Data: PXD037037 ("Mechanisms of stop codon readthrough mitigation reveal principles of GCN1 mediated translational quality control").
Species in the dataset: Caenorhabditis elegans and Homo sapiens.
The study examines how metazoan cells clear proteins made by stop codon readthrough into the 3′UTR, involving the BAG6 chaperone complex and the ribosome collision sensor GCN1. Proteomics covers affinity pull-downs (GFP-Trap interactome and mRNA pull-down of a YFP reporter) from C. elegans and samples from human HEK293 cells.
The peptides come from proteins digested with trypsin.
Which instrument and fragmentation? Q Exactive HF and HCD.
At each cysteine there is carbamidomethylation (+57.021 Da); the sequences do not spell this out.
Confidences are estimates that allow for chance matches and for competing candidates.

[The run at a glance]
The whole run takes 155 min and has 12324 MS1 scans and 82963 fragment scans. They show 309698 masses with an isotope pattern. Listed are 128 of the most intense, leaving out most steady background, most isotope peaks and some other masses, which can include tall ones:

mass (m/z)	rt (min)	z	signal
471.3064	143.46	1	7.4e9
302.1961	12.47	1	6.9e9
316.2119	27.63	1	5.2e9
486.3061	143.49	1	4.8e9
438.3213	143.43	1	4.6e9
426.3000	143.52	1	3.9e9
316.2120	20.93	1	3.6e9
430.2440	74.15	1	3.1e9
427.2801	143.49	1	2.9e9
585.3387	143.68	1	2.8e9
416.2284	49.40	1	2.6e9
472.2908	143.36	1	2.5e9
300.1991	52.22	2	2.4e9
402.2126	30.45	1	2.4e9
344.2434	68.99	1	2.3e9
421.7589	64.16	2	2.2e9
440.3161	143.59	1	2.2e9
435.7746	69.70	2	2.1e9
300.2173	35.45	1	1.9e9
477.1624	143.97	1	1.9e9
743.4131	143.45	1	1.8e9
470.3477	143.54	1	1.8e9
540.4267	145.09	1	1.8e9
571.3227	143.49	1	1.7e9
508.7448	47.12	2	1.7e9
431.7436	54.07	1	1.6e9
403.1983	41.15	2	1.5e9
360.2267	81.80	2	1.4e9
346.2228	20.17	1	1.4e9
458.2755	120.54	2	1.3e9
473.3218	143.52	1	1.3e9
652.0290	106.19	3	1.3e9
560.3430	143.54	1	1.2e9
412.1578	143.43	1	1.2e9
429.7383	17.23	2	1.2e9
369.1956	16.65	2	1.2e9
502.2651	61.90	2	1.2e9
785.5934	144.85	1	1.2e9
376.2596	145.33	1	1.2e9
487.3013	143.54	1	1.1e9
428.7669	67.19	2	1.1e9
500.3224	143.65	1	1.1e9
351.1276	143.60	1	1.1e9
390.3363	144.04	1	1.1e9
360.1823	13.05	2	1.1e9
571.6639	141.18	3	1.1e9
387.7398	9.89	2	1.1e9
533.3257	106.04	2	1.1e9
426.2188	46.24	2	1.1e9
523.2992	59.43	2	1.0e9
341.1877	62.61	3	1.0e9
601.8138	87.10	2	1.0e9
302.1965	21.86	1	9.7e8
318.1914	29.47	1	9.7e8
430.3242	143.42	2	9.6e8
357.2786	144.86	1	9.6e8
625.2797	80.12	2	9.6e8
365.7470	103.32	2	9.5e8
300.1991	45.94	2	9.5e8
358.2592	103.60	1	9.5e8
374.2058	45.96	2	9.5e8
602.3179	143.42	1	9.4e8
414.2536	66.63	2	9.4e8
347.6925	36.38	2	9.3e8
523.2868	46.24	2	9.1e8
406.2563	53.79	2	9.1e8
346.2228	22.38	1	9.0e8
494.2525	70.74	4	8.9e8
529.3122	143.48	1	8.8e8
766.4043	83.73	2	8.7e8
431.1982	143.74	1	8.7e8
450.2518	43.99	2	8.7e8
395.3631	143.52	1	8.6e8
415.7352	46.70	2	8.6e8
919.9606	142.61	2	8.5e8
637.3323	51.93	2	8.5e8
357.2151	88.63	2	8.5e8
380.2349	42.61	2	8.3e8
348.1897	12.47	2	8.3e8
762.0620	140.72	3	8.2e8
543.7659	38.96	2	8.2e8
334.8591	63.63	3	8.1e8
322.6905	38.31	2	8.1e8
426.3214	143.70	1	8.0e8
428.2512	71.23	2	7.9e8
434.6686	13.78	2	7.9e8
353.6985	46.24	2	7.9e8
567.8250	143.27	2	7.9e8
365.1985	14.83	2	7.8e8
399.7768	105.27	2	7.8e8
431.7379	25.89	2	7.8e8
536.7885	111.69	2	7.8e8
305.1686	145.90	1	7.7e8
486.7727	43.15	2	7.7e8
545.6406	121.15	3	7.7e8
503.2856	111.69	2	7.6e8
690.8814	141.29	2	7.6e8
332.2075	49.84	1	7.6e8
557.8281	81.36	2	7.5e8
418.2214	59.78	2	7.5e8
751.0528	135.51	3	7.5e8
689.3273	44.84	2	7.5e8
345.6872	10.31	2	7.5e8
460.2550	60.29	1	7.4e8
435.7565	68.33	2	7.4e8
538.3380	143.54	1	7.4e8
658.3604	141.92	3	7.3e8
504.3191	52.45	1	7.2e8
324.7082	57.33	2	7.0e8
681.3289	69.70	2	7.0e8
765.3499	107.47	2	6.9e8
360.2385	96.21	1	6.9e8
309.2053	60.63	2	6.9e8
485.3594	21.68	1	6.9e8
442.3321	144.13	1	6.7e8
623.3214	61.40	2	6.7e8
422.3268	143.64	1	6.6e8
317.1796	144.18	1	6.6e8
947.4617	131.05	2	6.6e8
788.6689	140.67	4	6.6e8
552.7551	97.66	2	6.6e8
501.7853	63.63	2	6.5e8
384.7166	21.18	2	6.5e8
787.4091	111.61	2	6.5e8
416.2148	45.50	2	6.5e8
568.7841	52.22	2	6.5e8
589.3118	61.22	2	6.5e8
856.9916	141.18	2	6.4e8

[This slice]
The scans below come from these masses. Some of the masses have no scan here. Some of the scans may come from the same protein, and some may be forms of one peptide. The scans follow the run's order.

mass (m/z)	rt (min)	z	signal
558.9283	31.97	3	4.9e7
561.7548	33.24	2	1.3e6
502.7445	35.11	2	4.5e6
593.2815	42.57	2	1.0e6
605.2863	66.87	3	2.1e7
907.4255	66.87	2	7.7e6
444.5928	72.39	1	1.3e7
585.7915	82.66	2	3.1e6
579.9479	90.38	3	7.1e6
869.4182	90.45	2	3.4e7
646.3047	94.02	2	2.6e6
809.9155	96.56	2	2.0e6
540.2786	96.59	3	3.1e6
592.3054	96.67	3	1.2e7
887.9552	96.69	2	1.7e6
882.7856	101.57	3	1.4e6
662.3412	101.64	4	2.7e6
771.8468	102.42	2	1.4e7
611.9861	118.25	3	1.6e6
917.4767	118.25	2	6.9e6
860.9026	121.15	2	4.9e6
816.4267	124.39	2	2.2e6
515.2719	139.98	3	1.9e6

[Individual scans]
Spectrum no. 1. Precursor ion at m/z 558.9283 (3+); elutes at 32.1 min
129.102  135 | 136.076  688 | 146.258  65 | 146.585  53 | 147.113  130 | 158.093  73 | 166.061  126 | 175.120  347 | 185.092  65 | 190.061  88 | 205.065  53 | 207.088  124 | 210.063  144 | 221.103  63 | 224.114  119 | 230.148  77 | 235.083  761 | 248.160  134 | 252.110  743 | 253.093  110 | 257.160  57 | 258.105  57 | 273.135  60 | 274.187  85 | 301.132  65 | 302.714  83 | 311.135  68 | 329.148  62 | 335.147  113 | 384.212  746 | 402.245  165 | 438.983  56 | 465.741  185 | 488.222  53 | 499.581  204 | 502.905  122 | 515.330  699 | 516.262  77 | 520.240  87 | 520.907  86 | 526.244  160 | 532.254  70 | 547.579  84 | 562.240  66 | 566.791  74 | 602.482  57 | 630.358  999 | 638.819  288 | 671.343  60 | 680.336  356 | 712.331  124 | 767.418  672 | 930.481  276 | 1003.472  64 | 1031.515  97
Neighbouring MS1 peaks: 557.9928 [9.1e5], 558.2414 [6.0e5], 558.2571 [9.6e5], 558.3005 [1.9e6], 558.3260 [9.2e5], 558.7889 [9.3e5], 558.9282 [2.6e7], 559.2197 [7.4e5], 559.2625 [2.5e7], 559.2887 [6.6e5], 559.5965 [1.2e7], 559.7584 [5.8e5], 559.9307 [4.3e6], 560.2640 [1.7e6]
Sequence: no confident match

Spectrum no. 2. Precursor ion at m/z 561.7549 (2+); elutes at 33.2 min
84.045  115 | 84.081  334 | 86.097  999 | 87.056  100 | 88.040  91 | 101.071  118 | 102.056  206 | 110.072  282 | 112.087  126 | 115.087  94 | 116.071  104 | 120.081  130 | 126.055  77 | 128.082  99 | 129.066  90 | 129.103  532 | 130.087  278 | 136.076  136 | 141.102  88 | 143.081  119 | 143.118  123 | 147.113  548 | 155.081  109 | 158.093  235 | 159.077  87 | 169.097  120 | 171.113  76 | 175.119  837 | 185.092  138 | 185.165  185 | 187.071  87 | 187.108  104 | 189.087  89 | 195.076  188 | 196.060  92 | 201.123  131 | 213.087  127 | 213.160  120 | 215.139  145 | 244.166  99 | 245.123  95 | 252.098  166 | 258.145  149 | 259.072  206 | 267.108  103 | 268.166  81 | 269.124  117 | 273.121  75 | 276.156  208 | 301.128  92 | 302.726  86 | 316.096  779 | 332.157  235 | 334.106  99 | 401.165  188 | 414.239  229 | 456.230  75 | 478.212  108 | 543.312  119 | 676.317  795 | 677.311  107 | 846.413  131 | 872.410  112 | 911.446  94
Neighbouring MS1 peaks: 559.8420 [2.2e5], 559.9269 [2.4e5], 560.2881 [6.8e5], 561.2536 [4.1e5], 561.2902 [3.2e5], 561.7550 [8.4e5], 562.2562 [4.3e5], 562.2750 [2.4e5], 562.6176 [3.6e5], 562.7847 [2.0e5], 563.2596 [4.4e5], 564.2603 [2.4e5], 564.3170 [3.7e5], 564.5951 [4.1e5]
Sequence: EM[+15.9949]GLPTSDEK (prob. 95%)
From: Nuclear migration protein nudC (nud-1, G5EE74)
Annotation:
86.097 imm(L/I)
676.317 y6
316.096 b3-18
147.113 y1
129.103 y1-18
84.081 imm(K-17)
130.087 y1-17
276.156 y2
259.072 b2-18
102.056 a1
401.165 int(PTSD)
258.145 y2-18
846.413 y8
213.087 b2-64
84.045 imm(E-18)
478.212 y4
334.106 b3
88.040 imm(D)
268.166 int(GLP)

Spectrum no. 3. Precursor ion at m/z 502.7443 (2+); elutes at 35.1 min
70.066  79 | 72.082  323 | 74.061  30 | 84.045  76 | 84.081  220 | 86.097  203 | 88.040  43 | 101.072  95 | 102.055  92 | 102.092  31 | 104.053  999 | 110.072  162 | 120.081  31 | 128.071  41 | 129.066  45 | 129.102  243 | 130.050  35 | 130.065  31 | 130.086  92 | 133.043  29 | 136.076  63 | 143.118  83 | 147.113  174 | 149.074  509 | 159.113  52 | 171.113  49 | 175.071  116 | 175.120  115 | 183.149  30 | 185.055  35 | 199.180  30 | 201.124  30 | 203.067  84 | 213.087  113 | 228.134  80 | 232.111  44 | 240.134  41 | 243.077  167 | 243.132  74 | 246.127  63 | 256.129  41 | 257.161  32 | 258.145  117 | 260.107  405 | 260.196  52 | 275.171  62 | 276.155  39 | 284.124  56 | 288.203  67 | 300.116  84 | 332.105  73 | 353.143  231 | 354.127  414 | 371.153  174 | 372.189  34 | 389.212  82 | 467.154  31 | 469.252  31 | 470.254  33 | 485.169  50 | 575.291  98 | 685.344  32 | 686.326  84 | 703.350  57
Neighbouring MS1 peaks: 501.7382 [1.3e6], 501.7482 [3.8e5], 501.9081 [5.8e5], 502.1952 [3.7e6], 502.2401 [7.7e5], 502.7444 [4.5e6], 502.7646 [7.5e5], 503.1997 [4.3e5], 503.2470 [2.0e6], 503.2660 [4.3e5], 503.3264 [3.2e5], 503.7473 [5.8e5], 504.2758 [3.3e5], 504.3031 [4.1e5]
Sequence: DSVQWNQK (prob. 98%)
From: DYnein Light chain (Tctex type) (dylt-1, Q19416)
Annotation:
72.082 imm(V)
129.102 y1-18
84.081 imm(K-17)
147.113 y1
258.145 y2-17
175.071 a2
575.291 y4
101.072 imm(Q)
130.086 y1-17
203.067 b2
686.326 y5-17
389.212 y3
84.045 imm(Q-17)
275.171 y2
703.350 y5
284.124 b3-18
88.040 a1
185.055 b2-18
372.189 y3-17
257.161 y2-18

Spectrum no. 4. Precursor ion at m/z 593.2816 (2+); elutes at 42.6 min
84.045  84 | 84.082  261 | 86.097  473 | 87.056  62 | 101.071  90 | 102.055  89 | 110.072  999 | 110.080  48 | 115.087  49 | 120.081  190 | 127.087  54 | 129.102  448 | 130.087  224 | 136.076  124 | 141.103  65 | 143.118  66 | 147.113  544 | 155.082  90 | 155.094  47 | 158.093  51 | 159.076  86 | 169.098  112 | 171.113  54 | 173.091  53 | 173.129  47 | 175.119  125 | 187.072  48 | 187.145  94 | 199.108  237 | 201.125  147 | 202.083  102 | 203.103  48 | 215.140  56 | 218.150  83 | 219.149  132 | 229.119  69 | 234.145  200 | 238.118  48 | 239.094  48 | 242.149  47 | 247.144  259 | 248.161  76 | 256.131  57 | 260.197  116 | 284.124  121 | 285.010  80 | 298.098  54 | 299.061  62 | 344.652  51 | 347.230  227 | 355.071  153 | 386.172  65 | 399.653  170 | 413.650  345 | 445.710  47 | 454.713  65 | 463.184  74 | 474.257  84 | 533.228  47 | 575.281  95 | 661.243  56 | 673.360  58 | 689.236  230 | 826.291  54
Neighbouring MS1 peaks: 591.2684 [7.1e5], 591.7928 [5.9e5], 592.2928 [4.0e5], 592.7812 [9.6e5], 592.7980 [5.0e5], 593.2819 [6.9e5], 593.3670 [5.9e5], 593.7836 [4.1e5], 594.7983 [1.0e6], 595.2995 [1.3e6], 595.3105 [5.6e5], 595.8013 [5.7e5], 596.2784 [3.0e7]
Sequence: HCDEFHVLK selected as M+1 (prob. 95%)
From: Cytoplasmic aconitate hydratase (aco-1, Q23500)
Annotation:
110.072 imm(H)
147.113 y1
86.097 imm(L/I)
129.102 y1-18
413.650 b6^2
84.082 imm(K-17)
689.236 b5
130.087 y1-17
120.081 imm(F)
260.197 y2
102.055 imm(E)
84.045 imm(E-18)
463.184 b7^2
661.243 a5
298.098 b2
826.291 b6

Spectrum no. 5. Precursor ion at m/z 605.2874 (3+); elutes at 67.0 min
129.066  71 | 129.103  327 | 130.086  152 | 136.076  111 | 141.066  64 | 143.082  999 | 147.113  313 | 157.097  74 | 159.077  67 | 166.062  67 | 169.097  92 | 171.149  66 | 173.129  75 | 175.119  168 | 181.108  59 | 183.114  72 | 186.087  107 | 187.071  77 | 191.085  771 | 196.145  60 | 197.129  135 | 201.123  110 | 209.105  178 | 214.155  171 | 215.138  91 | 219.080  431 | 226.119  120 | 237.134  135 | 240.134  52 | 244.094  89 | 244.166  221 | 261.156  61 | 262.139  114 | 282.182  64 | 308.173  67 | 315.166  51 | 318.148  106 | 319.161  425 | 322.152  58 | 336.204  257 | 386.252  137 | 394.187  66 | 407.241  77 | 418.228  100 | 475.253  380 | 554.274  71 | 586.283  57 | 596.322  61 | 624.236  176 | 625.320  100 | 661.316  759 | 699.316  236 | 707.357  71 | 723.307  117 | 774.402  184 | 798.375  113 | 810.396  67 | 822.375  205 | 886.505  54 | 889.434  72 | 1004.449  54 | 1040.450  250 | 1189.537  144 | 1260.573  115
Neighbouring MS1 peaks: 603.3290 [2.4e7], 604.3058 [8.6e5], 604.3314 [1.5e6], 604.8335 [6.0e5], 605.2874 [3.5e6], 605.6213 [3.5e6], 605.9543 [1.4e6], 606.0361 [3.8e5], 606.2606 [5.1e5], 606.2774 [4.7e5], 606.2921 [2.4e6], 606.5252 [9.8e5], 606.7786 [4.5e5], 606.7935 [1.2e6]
Sequence: SMVVHAGQDDLGEGVGDK (prob. 99%)
From: Superoxide dismutase [Cu-Zn] (sod-1, P34697)
Annotation:
191.085 a2
661.316 y7
219.080 b2
319.161 y3
475.253 y5
129.103 y1-18
147.113 y1
336.204 int(VVH)
1040.450 b10
699.316 y14^2
774.402 y8
209.105 int(HA)
130.086 y1-17
1189.537 y12
237.134 int(VH)
1260.573 y13
262.139 y2
798.375 y16^2
186.087 int(GQ)
318.148 b3
418.228 y4
625.320 b6
244.094 int(QD)
187.071 int(GE)
407.241 int(VVHA)
157.097 int(GV)
889.434 y9
554.274 b5
129.066 int(AG)
159.077 int(GE-28)
810.396 b8
308.173 int(VHA)
181.108 int(HA-28)
322.152 y7-18^2
586.283 y6-18
1004.449 y10

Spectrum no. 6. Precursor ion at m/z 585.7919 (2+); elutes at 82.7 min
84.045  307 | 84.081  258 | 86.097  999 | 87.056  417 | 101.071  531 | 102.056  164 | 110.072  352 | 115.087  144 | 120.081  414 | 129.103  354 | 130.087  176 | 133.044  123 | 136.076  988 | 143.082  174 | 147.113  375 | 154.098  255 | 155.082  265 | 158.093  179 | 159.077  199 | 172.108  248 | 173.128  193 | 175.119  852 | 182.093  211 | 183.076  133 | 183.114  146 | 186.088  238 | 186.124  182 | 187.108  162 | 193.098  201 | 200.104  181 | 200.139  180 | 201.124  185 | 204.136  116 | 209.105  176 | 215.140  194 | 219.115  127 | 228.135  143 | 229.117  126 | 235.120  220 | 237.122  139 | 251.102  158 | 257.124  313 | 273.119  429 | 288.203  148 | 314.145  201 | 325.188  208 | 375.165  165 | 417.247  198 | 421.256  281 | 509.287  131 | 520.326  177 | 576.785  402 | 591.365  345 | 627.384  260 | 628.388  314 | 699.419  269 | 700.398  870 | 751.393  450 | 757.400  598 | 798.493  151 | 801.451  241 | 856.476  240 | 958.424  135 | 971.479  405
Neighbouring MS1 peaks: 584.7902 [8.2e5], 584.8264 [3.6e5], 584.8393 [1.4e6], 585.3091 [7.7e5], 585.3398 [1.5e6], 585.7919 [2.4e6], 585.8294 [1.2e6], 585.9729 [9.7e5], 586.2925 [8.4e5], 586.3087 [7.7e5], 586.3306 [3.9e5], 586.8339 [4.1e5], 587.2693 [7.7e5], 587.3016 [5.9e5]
Sequence: QAGYCAVFVR (prob. 99%)
From: Lysozyme-like protein 7 (lys-7, O16202)
Annotation:
136.076 imm(Y)
175.119 y1
101.071 a1
751.393 y6
120.081 imm(F)
971.479 y8
576.785 precursor-18^2
591.365 y5
257.124 b3
84.045 imm(Q-17)
421.256 y3
172.108 a2
182.093 b2-18
200.104 b2
158.093 y1-17
520.326 y4
183.076 b2-17
133.044 imm(C(cam))

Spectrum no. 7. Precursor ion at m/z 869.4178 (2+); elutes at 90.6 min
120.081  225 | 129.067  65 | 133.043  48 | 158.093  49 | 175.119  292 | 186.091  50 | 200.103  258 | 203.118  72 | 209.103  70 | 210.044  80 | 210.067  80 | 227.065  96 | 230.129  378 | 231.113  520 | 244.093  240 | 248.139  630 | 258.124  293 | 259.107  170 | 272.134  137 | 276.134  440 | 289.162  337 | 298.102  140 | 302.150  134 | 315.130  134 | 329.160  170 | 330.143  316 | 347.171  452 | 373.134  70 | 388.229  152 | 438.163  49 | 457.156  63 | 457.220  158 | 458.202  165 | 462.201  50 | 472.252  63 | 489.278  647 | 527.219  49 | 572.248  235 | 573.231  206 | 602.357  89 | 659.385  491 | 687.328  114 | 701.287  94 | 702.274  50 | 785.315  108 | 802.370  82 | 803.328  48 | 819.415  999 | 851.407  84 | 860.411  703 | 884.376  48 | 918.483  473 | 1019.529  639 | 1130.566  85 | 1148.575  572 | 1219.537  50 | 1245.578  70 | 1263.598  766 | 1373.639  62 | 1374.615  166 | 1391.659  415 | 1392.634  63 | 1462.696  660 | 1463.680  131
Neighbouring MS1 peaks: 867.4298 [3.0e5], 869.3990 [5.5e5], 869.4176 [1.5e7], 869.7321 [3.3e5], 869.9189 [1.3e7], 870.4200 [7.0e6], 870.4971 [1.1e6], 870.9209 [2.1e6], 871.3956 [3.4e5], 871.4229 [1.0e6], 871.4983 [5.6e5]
Sequence: QFAQDETVCGITVNR (prob. 99%)
From: Lysozyme-like protein 7 (lys-7, O16202)
Annotation:
819.415 y7
1263.598 y11
860.411 precursor-18^2
1462.696 y13
489.278 y4
1019.529 y9
248.139 a2
1148.575 y10
659.385 y6
918.483 y8
347.171 b3
276.134 b2
1391.659 y12
289.162 y2
330.143 b3-17
258.124 b2-18
175.119 y1
200.103 int(AQ)
244.093 int(QD)
572.248 b5-18
120.081 imm(F)
573.231 b5-17
259.107 b2-17
329.160 b3-18
458.202 b4-17
457.220 b4-18
388.229 y3
272.134 y2-17
315.130 int(AQD)
687.328 y12-18^2
701.287 b6-18
602.357 y5
1130.566 y10-18
1245.578 y11-18
373.134 int(QDE)
472.252 y4-17
1373.639 y12-18
702.274 b6-17
462.201 int(FAQD)
158.093 y1-17
133.043 imm(C(cam))

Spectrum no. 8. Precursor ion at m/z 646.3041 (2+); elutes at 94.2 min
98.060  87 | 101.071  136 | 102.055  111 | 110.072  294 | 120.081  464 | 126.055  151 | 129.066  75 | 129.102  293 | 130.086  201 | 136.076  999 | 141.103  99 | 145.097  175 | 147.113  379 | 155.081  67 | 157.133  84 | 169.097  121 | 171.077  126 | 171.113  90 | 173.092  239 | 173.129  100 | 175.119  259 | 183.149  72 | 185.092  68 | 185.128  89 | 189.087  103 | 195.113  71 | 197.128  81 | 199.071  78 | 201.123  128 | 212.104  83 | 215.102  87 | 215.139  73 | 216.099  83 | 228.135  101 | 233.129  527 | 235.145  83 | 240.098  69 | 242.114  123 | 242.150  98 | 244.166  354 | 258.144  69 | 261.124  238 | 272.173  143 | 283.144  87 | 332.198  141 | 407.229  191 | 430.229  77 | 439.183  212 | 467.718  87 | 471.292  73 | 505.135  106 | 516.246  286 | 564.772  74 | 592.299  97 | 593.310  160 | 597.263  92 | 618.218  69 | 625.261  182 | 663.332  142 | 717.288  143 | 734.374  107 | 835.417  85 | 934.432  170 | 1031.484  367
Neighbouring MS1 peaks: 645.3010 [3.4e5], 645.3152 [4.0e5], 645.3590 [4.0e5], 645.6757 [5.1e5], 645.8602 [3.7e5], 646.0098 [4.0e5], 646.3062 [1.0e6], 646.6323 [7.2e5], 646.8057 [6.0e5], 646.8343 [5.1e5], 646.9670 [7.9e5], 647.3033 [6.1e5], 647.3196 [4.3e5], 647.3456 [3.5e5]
Sequence: YPPPEDWPYK (prob. 99%)
From: Flap endonuclease 1 (crn-1, Q9N3T2)
Annotation:
136.076 imm(Y)
233.129 a2
147.113 y1
1031.484 y8
129.102 y1-18
516.246 y8^2
261.124 b2
439.183 int(PPED)
130.086 y1-17
407.229 y3
625.261 int(PPEDW)
934.432 y7
593.310 y4
102.055 imm(E)
467.718 y7^2
564.772 y9^2

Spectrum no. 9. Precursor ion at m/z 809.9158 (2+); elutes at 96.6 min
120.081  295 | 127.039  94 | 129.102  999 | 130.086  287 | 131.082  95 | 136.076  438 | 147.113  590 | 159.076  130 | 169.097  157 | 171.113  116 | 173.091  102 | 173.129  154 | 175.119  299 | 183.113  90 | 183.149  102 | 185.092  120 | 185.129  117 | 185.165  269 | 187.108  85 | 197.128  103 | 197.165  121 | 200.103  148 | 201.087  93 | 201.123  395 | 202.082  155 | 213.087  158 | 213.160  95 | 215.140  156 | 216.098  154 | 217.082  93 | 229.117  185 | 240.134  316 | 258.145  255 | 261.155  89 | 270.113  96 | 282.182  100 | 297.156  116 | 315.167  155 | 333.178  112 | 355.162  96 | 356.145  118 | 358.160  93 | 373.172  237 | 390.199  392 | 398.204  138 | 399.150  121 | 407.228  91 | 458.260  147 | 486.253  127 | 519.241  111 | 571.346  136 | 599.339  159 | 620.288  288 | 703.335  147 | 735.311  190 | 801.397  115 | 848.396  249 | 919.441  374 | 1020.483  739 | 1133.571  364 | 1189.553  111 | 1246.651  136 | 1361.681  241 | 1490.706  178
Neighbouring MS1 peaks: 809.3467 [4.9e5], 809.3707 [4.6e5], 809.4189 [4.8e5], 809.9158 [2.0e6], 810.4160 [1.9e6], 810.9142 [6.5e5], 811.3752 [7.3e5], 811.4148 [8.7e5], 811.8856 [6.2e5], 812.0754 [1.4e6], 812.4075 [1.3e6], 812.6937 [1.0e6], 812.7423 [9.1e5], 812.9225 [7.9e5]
Sequence: KEDLLTALDTEGGEK (prob. 99%)
From: peptidylprolyl isomerase (cyn-15, Q9U1Q3)
Annotation:
129.102 y1-18
1020.483 y10
147.113 y1
201.123 int(DL-28)
390.199 y4
919.441 y9
1133.571 y11
240.134 b2-18
620.288 y6
130.086 y1-17
258.145 b2
848.396 y8
1361.681 y13
373.172 b3
735.311 y7
229.117 int(DL)
599.339 b5
215.140 int(LT)
315.167 y3-18
458.260 a4
571.346 a5
1246.651 y12
486.253 b4
356.145 b3-17
185.129 int(AL)
801.397 precursor-17^2
333.178 y3
519.241 y5
197.128 int(LT-18)
173.091 int(TA)
355.162 b3-18
358.160 int(EDL)
217.082 int(DT)

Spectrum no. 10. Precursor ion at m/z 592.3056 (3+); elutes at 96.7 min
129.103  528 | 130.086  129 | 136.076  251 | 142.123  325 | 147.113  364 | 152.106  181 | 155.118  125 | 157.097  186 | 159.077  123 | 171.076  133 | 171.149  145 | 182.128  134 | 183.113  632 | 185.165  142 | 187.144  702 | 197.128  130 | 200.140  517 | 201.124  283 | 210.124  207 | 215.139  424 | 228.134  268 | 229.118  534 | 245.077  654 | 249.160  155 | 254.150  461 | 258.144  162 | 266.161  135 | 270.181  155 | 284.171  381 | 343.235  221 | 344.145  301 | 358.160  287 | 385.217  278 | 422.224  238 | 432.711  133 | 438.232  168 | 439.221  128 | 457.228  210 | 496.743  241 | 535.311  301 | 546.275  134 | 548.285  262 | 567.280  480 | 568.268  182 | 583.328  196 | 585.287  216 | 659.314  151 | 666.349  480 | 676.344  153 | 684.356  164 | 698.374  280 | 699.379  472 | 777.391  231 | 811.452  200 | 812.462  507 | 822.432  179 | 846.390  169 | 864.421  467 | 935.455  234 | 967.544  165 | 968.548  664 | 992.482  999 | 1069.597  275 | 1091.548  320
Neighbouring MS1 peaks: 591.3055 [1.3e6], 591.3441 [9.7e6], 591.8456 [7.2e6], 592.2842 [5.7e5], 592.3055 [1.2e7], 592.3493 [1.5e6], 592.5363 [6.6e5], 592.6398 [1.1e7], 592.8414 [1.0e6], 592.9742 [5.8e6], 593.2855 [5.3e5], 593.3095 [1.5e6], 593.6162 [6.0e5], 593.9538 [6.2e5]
Sequence: QVLDEVVGASTQYTHK (prob. 99%)
From: DYnein Light chain (Tctex type) (dylt-1, Q19416)
Annotation:
992.482 y9
245.077 int(DE)
229.118 int(LD)
129.103 y1-18
200.140 a2
567.280 b5-18
666.349 b6-18
864.421 y7
284.171 y2
147.113 y1
1091.548 y10
344.145 int(DEV)
358.160 int(LDE)
201.124 int(LD-28)
385.217 y3
228.134 b2
548.285 y4
136.076 imm(Y)
496.743 y9^2
935.455 y8
777.391 y6
585.287 b5
457.228 int(VLDE)
210.124 b2-18
157.097 int(VG)
568.268 b5-17
822.432 b8-18
438.232 b4-18
684.356 b6
676.344 y5
659.314 y5-17
266.161 y2-18
546.275 y10^2
432.711 y7^2
130.086 y1-17
439.221 b4-17
159.077 int(AS)
Apparently also in the isolation window: LTGVIYLSSTK, charge 2, m/z 591.34; its peaks: b2 215.139, y4 422.224, y5 535.311, y6 698.374, y7 811.452, y9 967.544

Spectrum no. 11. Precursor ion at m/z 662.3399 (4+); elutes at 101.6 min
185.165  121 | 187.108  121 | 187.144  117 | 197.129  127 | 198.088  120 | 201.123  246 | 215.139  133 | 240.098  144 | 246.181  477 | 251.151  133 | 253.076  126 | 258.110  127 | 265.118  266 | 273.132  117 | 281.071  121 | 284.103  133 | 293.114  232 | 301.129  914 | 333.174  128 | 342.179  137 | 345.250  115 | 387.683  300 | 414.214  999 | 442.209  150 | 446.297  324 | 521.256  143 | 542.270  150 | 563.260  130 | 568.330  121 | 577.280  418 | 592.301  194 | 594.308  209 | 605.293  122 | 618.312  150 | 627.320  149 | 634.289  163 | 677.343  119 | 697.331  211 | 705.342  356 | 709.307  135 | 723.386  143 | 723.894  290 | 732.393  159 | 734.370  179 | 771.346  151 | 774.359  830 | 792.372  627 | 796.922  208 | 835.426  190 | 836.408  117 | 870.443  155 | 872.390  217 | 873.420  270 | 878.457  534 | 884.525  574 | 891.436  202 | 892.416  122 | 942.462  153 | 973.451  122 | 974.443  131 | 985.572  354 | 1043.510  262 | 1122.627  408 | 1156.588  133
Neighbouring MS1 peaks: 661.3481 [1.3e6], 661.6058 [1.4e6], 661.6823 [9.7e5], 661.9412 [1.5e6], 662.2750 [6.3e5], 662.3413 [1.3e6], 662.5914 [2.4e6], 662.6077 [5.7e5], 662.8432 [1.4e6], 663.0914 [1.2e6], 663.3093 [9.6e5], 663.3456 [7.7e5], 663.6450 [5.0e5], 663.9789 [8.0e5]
Sequence: YHLYQSVYEQNVHTPNNITVVK (prob. 99%)
From: 39S ribosomal protein L30, mitochondrial (mrpl-30, Q9UA63)
Annotation:
414.214 b3
301.129 b2
774.359 b6-18
792.372 b6
884.525 y8
878.457 y15^2
246.181 y2
577.280 b4
1122.627 y10
705.342 b5
985.572 y9
446.297 y4
387.683 b6-18^2
723.894 y13-17^2
873.420 b7-18
265.118 int(YE-28)
201.123 int(TV)
293.114 int(YE)
796.922 y14^2
891.436 b7
732.393 y13^2
542.270 int(HLYQ)
240.098 int(EQ-18)
723.386 y13-18^2
342.179 int(QNV)
215.139 y4-17^2
251.151 int(HL)
258.110 int(EQ)
187.108 int(SV)
677.343 a5
273.132 a2
345.250 y3

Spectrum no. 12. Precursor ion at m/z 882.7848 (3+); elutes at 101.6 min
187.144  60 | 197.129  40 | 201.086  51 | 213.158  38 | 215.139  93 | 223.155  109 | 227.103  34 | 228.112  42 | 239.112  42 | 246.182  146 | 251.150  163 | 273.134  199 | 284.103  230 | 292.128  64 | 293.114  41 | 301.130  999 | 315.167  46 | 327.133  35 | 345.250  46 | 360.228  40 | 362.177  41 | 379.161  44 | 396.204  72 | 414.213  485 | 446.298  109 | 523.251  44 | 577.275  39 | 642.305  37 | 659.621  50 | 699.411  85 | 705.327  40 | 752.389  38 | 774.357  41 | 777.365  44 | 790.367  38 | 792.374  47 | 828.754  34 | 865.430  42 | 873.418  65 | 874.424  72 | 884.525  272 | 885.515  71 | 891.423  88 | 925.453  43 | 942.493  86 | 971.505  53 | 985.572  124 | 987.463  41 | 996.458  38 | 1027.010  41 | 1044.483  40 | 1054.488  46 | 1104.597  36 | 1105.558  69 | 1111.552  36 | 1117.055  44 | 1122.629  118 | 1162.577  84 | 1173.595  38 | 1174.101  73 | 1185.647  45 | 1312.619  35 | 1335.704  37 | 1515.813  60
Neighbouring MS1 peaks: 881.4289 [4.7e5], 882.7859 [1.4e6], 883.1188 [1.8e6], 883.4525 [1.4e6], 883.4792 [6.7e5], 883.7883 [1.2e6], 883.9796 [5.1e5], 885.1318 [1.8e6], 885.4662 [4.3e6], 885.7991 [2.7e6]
The same neutral mass as scan 11, at another charge and at about the same time. Shared peaks include that scan's b6, b7, y2, y3, y4, y8, y9 and y10.
Sequence: YHLYQSVYEQNVHTPNNITVVK (prob. 99%)
From: 39S ribosomal protein L30, mitochondrial (mrpl-30, Q9UA63)
Annotation:
301.130 b2
414.213 b3
884.525 y8
273.134 a2
251.150 int(HL)
246.182 y2
985.572 y9
1122.629 y10
223.155 int(HL-28)
446.298 y4
215.139 y4-17^2
891.423 b7
1174.101 y20^2+i
396.204 b3-18
874.424 b7-17
873.418 b7-18
292.128 int(YQ)
971.505 y17^2
792.374 b6
345.250 y3
1054.488 b8
315.167 int(QSV)
379.161 int(YQS)
1117.055 y19^2
239.112 int(HT)
774.357 b6-18
987.463 b16^2
293.114 int(YE)
1027.010 y18-17^2
1044.483 b17^2
705.327 b5
577.275 b4
1173.595 y20^2
1104.597 y10-18

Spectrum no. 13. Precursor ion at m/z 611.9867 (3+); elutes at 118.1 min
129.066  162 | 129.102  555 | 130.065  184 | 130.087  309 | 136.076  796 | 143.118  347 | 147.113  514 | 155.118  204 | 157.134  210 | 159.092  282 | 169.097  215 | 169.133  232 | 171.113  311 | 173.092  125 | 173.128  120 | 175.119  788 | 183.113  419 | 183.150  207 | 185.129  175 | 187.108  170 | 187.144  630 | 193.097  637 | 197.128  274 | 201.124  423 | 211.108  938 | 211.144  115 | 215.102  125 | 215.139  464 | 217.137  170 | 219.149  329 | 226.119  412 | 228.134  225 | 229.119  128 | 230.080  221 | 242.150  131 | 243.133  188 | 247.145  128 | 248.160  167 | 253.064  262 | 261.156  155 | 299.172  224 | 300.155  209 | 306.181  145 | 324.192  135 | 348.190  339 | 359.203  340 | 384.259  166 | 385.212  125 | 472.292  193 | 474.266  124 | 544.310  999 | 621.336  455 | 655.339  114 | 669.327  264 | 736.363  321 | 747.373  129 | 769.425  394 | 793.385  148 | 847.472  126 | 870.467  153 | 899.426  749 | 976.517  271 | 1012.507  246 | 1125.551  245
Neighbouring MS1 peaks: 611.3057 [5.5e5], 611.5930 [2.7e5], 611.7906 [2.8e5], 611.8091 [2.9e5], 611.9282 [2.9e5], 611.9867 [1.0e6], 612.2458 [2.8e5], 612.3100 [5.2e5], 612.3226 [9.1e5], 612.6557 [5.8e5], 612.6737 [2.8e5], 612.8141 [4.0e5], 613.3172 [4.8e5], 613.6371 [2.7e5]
Sequence: AGLGIEIYM[+15.9949]TPQPVSNK (prob. 99%)
From: Lysozyme-like protein 7 (lys-7, O16202)
Annotation:
544.310 y5
136.076 imm(Y)
129.102 y1-18
147.113 y1
769.425 y7
348.190 y3
130.087 y1-17
228.134 int(GLG)
299.172 b4
300.155 int(GIE)
129.066 b2
261.156 y2
870.467 y8
242.150 b3
385.212 y7^2
655.339 y6-17

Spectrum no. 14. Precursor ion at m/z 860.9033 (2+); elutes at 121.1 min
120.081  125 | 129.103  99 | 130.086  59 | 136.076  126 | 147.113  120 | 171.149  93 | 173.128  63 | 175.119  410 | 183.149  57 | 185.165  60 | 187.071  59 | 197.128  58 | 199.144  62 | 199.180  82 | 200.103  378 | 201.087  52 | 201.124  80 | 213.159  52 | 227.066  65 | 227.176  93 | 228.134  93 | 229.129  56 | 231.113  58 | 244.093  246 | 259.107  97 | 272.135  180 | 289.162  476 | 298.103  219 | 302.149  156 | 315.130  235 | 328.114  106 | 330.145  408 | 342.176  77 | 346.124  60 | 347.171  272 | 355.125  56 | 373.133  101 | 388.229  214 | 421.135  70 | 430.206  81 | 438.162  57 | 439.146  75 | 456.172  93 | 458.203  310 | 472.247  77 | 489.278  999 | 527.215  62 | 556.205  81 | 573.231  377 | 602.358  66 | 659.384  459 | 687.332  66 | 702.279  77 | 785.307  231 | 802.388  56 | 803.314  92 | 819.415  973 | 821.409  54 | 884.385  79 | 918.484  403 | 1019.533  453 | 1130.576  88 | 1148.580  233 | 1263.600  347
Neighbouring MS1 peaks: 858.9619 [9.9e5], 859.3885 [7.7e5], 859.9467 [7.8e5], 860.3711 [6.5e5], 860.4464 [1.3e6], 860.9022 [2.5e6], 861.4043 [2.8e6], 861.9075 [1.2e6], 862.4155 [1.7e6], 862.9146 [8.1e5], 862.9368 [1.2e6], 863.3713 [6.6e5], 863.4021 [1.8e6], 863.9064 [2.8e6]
Relative to scan 7, this peptide measures about 17.03 Da lighter. The peaks in common include that scan's y4, y5, y6, y7, y8, y9, y10 and y11. Shifted by that mass: that scan's b2 to 259.107, b3 to 330.145.
Sequence: [-17.0265]-QFAQDETVCGITVNR (prob. 99%)
From: Lysozyme-like protein 7 (lys-7, O16202)
Annotation:
489.278 y4
819.415 y7
289.162 y2
659.384 y6
1019.533 y9
175.119 y1
330.145 b3
918.484 y8
200.103 int(AQ)
573.231 b5
1263.600 y11
458.203 b4
347.171 int(FAQ)
244.093 int(QD)
315.130 int(AQD)
1148.580 y10
785.307 b7-18
388.229 y3
272.135 y2-17
302.149 a3
120.081 imm(F)
328.114 int(DET-18)
373.133 int(QDE)
259.107 b2
803.314 b7
430.206 a4
556.205 b5-17
201.124 int(TV)
884.385 b8-18
702.279 b6
472.247 y4-17
687.332 y12-18^2
602.358 y5
173.128 int(TV-28)
346.124 int(DET)
231.113 a2
802.388 y7-17
355.125 int(QDE-18)

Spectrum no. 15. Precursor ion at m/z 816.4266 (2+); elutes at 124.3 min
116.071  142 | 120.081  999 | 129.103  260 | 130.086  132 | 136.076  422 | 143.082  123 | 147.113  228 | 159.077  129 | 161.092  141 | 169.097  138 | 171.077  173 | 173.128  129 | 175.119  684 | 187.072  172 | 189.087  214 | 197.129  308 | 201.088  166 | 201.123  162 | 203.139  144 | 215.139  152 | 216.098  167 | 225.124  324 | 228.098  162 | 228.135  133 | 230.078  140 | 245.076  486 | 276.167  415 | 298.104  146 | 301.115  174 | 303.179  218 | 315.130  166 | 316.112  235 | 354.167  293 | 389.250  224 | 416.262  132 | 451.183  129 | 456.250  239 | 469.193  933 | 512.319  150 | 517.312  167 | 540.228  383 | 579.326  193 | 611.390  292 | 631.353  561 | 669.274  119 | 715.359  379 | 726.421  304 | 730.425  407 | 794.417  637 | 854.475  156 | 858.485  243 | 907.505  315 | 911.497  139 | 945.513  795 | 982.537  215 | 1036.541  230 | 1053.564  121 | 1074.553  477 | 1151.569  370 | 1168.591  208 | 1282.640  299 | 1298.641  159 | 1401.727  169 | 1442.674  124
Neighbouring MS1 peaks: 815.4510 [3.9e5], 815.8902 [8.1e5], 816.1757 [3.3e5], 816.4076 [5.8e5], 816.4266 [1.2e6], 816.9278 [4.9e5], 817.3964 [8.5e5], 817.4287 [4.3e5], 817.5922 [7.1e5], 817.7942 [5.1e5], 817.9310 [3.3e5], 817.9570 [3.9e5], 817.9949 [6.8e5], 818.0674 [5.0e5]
Sequence: REILVDQGAADNFLA (prob. 99%)
From: S-formylglutathione hydrolase (CELE_Y48G10A.1, G5EF86)
Annotation:
120.081 imm(F)
715.359 b13^2
1151.569 b11-17
726.421 b6
1282.640 b12
611.390 b5
456.250 b8^2
1036.541 b10-17
982.537 b9
1168.591 b11
301.115 int(DQG)
315.130 int(GAAD)
854.475 b7
512.319 b4
203.139 y2
911.497 b8
1053.564 b10

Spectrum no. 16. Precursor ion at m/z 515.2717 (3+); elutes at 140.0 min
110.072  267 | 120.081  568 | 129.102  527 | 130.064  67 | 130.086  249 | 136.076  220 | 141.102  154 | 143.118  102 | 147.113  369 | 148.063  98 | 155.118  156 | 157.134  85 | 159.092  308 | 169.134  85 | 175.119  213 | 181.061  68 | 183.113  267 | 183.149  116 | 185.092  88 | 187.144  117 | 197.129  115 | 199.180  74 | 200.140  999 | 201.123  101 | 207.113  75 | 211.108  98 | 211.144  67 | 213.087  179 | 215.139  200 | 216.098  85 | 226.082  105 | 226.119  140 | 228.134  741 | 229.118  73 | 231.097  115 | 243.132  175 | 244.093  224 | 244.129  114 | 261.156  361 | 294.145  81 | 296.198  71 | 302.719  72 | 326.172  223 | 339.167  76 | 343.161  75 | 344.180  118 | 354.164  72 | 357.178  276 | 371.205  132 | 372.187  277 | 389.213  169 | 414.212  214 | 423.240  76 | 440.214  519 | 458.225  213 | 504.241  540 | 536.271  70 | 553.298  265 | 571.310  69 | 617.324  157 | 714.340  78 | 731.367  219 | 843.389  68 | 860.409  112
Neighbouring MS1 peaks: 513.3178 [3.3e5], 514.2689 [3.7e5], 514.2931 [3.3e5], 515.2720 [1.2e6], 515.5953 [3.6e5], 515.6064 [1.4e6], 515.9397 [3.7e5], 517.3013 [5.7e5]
Sequence: NIETILENIDQNK (prob. 99%)
From: Flap endonuclease 1 (crn-1, Q9N3T2)
Annotation:
200.140 a2
228.134 b2
504.241 y4
129.102 y1-18
440.214 b4-18
147.113 y1
261.156 y2
372.187 y3-17
357.178 b3
553.298 b5-18
130.086 y1-17
244.093 int(EN)
326.172 int(IET-18)
731.367 y6
458.225 b4
215.139 int(TI)
213.087 int(ET-18)
243.132 int(IE)
389.213 y3
617.324 y5
371.205 y3-18
344.180 int(IET)
187.144 int(TI-28)
231.097 int(ET)
197.129 int(TI-18)
244.129 y2-17
860.409 y7
226.082 int(EN-18)
201.123 int(ID-28)
211.108 b2-17
216.098 int(EN-28)
714.340 y6-17
339.167 b3-18
343.161 int(NID)
229.118 int(ID)
571.310 b5
843.389 y7-17

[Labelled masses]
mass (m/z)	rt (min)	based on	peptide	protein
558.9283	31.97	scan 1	unlabelled	-
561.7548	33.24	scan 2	EM[+15.9949]GLPTSDEK	nud-1
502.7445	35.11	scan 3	DSVQWNQK	dylt-1
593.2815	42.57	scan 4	HCDEFHVLK selected as M+1	aco-1
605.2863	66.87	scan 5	SMVVHAGQDDLGEGVGDK	sod-1
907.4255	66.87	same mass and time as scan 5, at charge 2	SMVVHAGQDDLGEGVGDK	sod-1
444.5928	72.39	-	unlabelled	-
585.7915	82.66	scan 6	QAGYCAVFVR	lys-7
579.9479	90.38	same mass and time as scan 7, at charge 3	QFAQDETVCGITVNR	lys-7
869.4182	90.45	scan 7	QFAQDETVCGITVNR	lys-7
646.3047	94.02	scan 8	YPPPEDWPYK	crn-1
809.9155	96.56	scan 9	KEDLLTALDTEGGEK	cyn-15
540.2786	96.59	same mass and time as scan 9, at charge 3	KEDLLTALDTEGGEK	cyn-15
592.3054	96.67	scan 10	QVLDEVVGASTQYTHK	dylt-1
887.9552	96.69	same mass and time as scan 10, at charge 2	QVLDEVVGASTQYTHK	dylt-1
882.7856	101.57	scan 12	YHLYQSVYEQNVHTPNNITVVK	mrpl-30
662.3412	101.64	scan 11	YHLYQSVYEQNVHTPNNITVVK	mrpl-30
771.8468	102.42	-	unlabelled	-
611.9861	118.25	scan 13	AGLGIEIYM[+15.9949]TPQPVSNK	lys-7
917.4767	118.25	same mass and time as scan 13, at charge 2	AGLGIEIYM[+15.9949]TPQPVSNK	lys-7
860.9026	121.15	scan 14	[-17.0265]-QFAQDETVCGITVNR	lys-7
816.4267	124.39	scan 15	REILVDQGAADNFLA	S-formylglutathione hydrolase (G5EF86)
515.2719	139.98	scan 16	NIETILENIDQNK	crn-1

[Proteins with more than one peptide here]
- Scans 3 and 10: 2 peptides of DYnein Light chain (Tctex type) (dylt-1, Q19416). These scans cover residues 14-37 of its 106 residues.
- Scans 6, 7, 13 and 14: 3 peptides of Lysozyme-like protein 7 (lys-7, O16202). These scans cover residues 73-82, 106-122 and 239-253 of its 283 residues.
- Scans 8 and 16: 2 peptides of Flap endonuclease 1 (crn-1, Q9N3T2). These scans cover residues 255-277 of its 382 residues.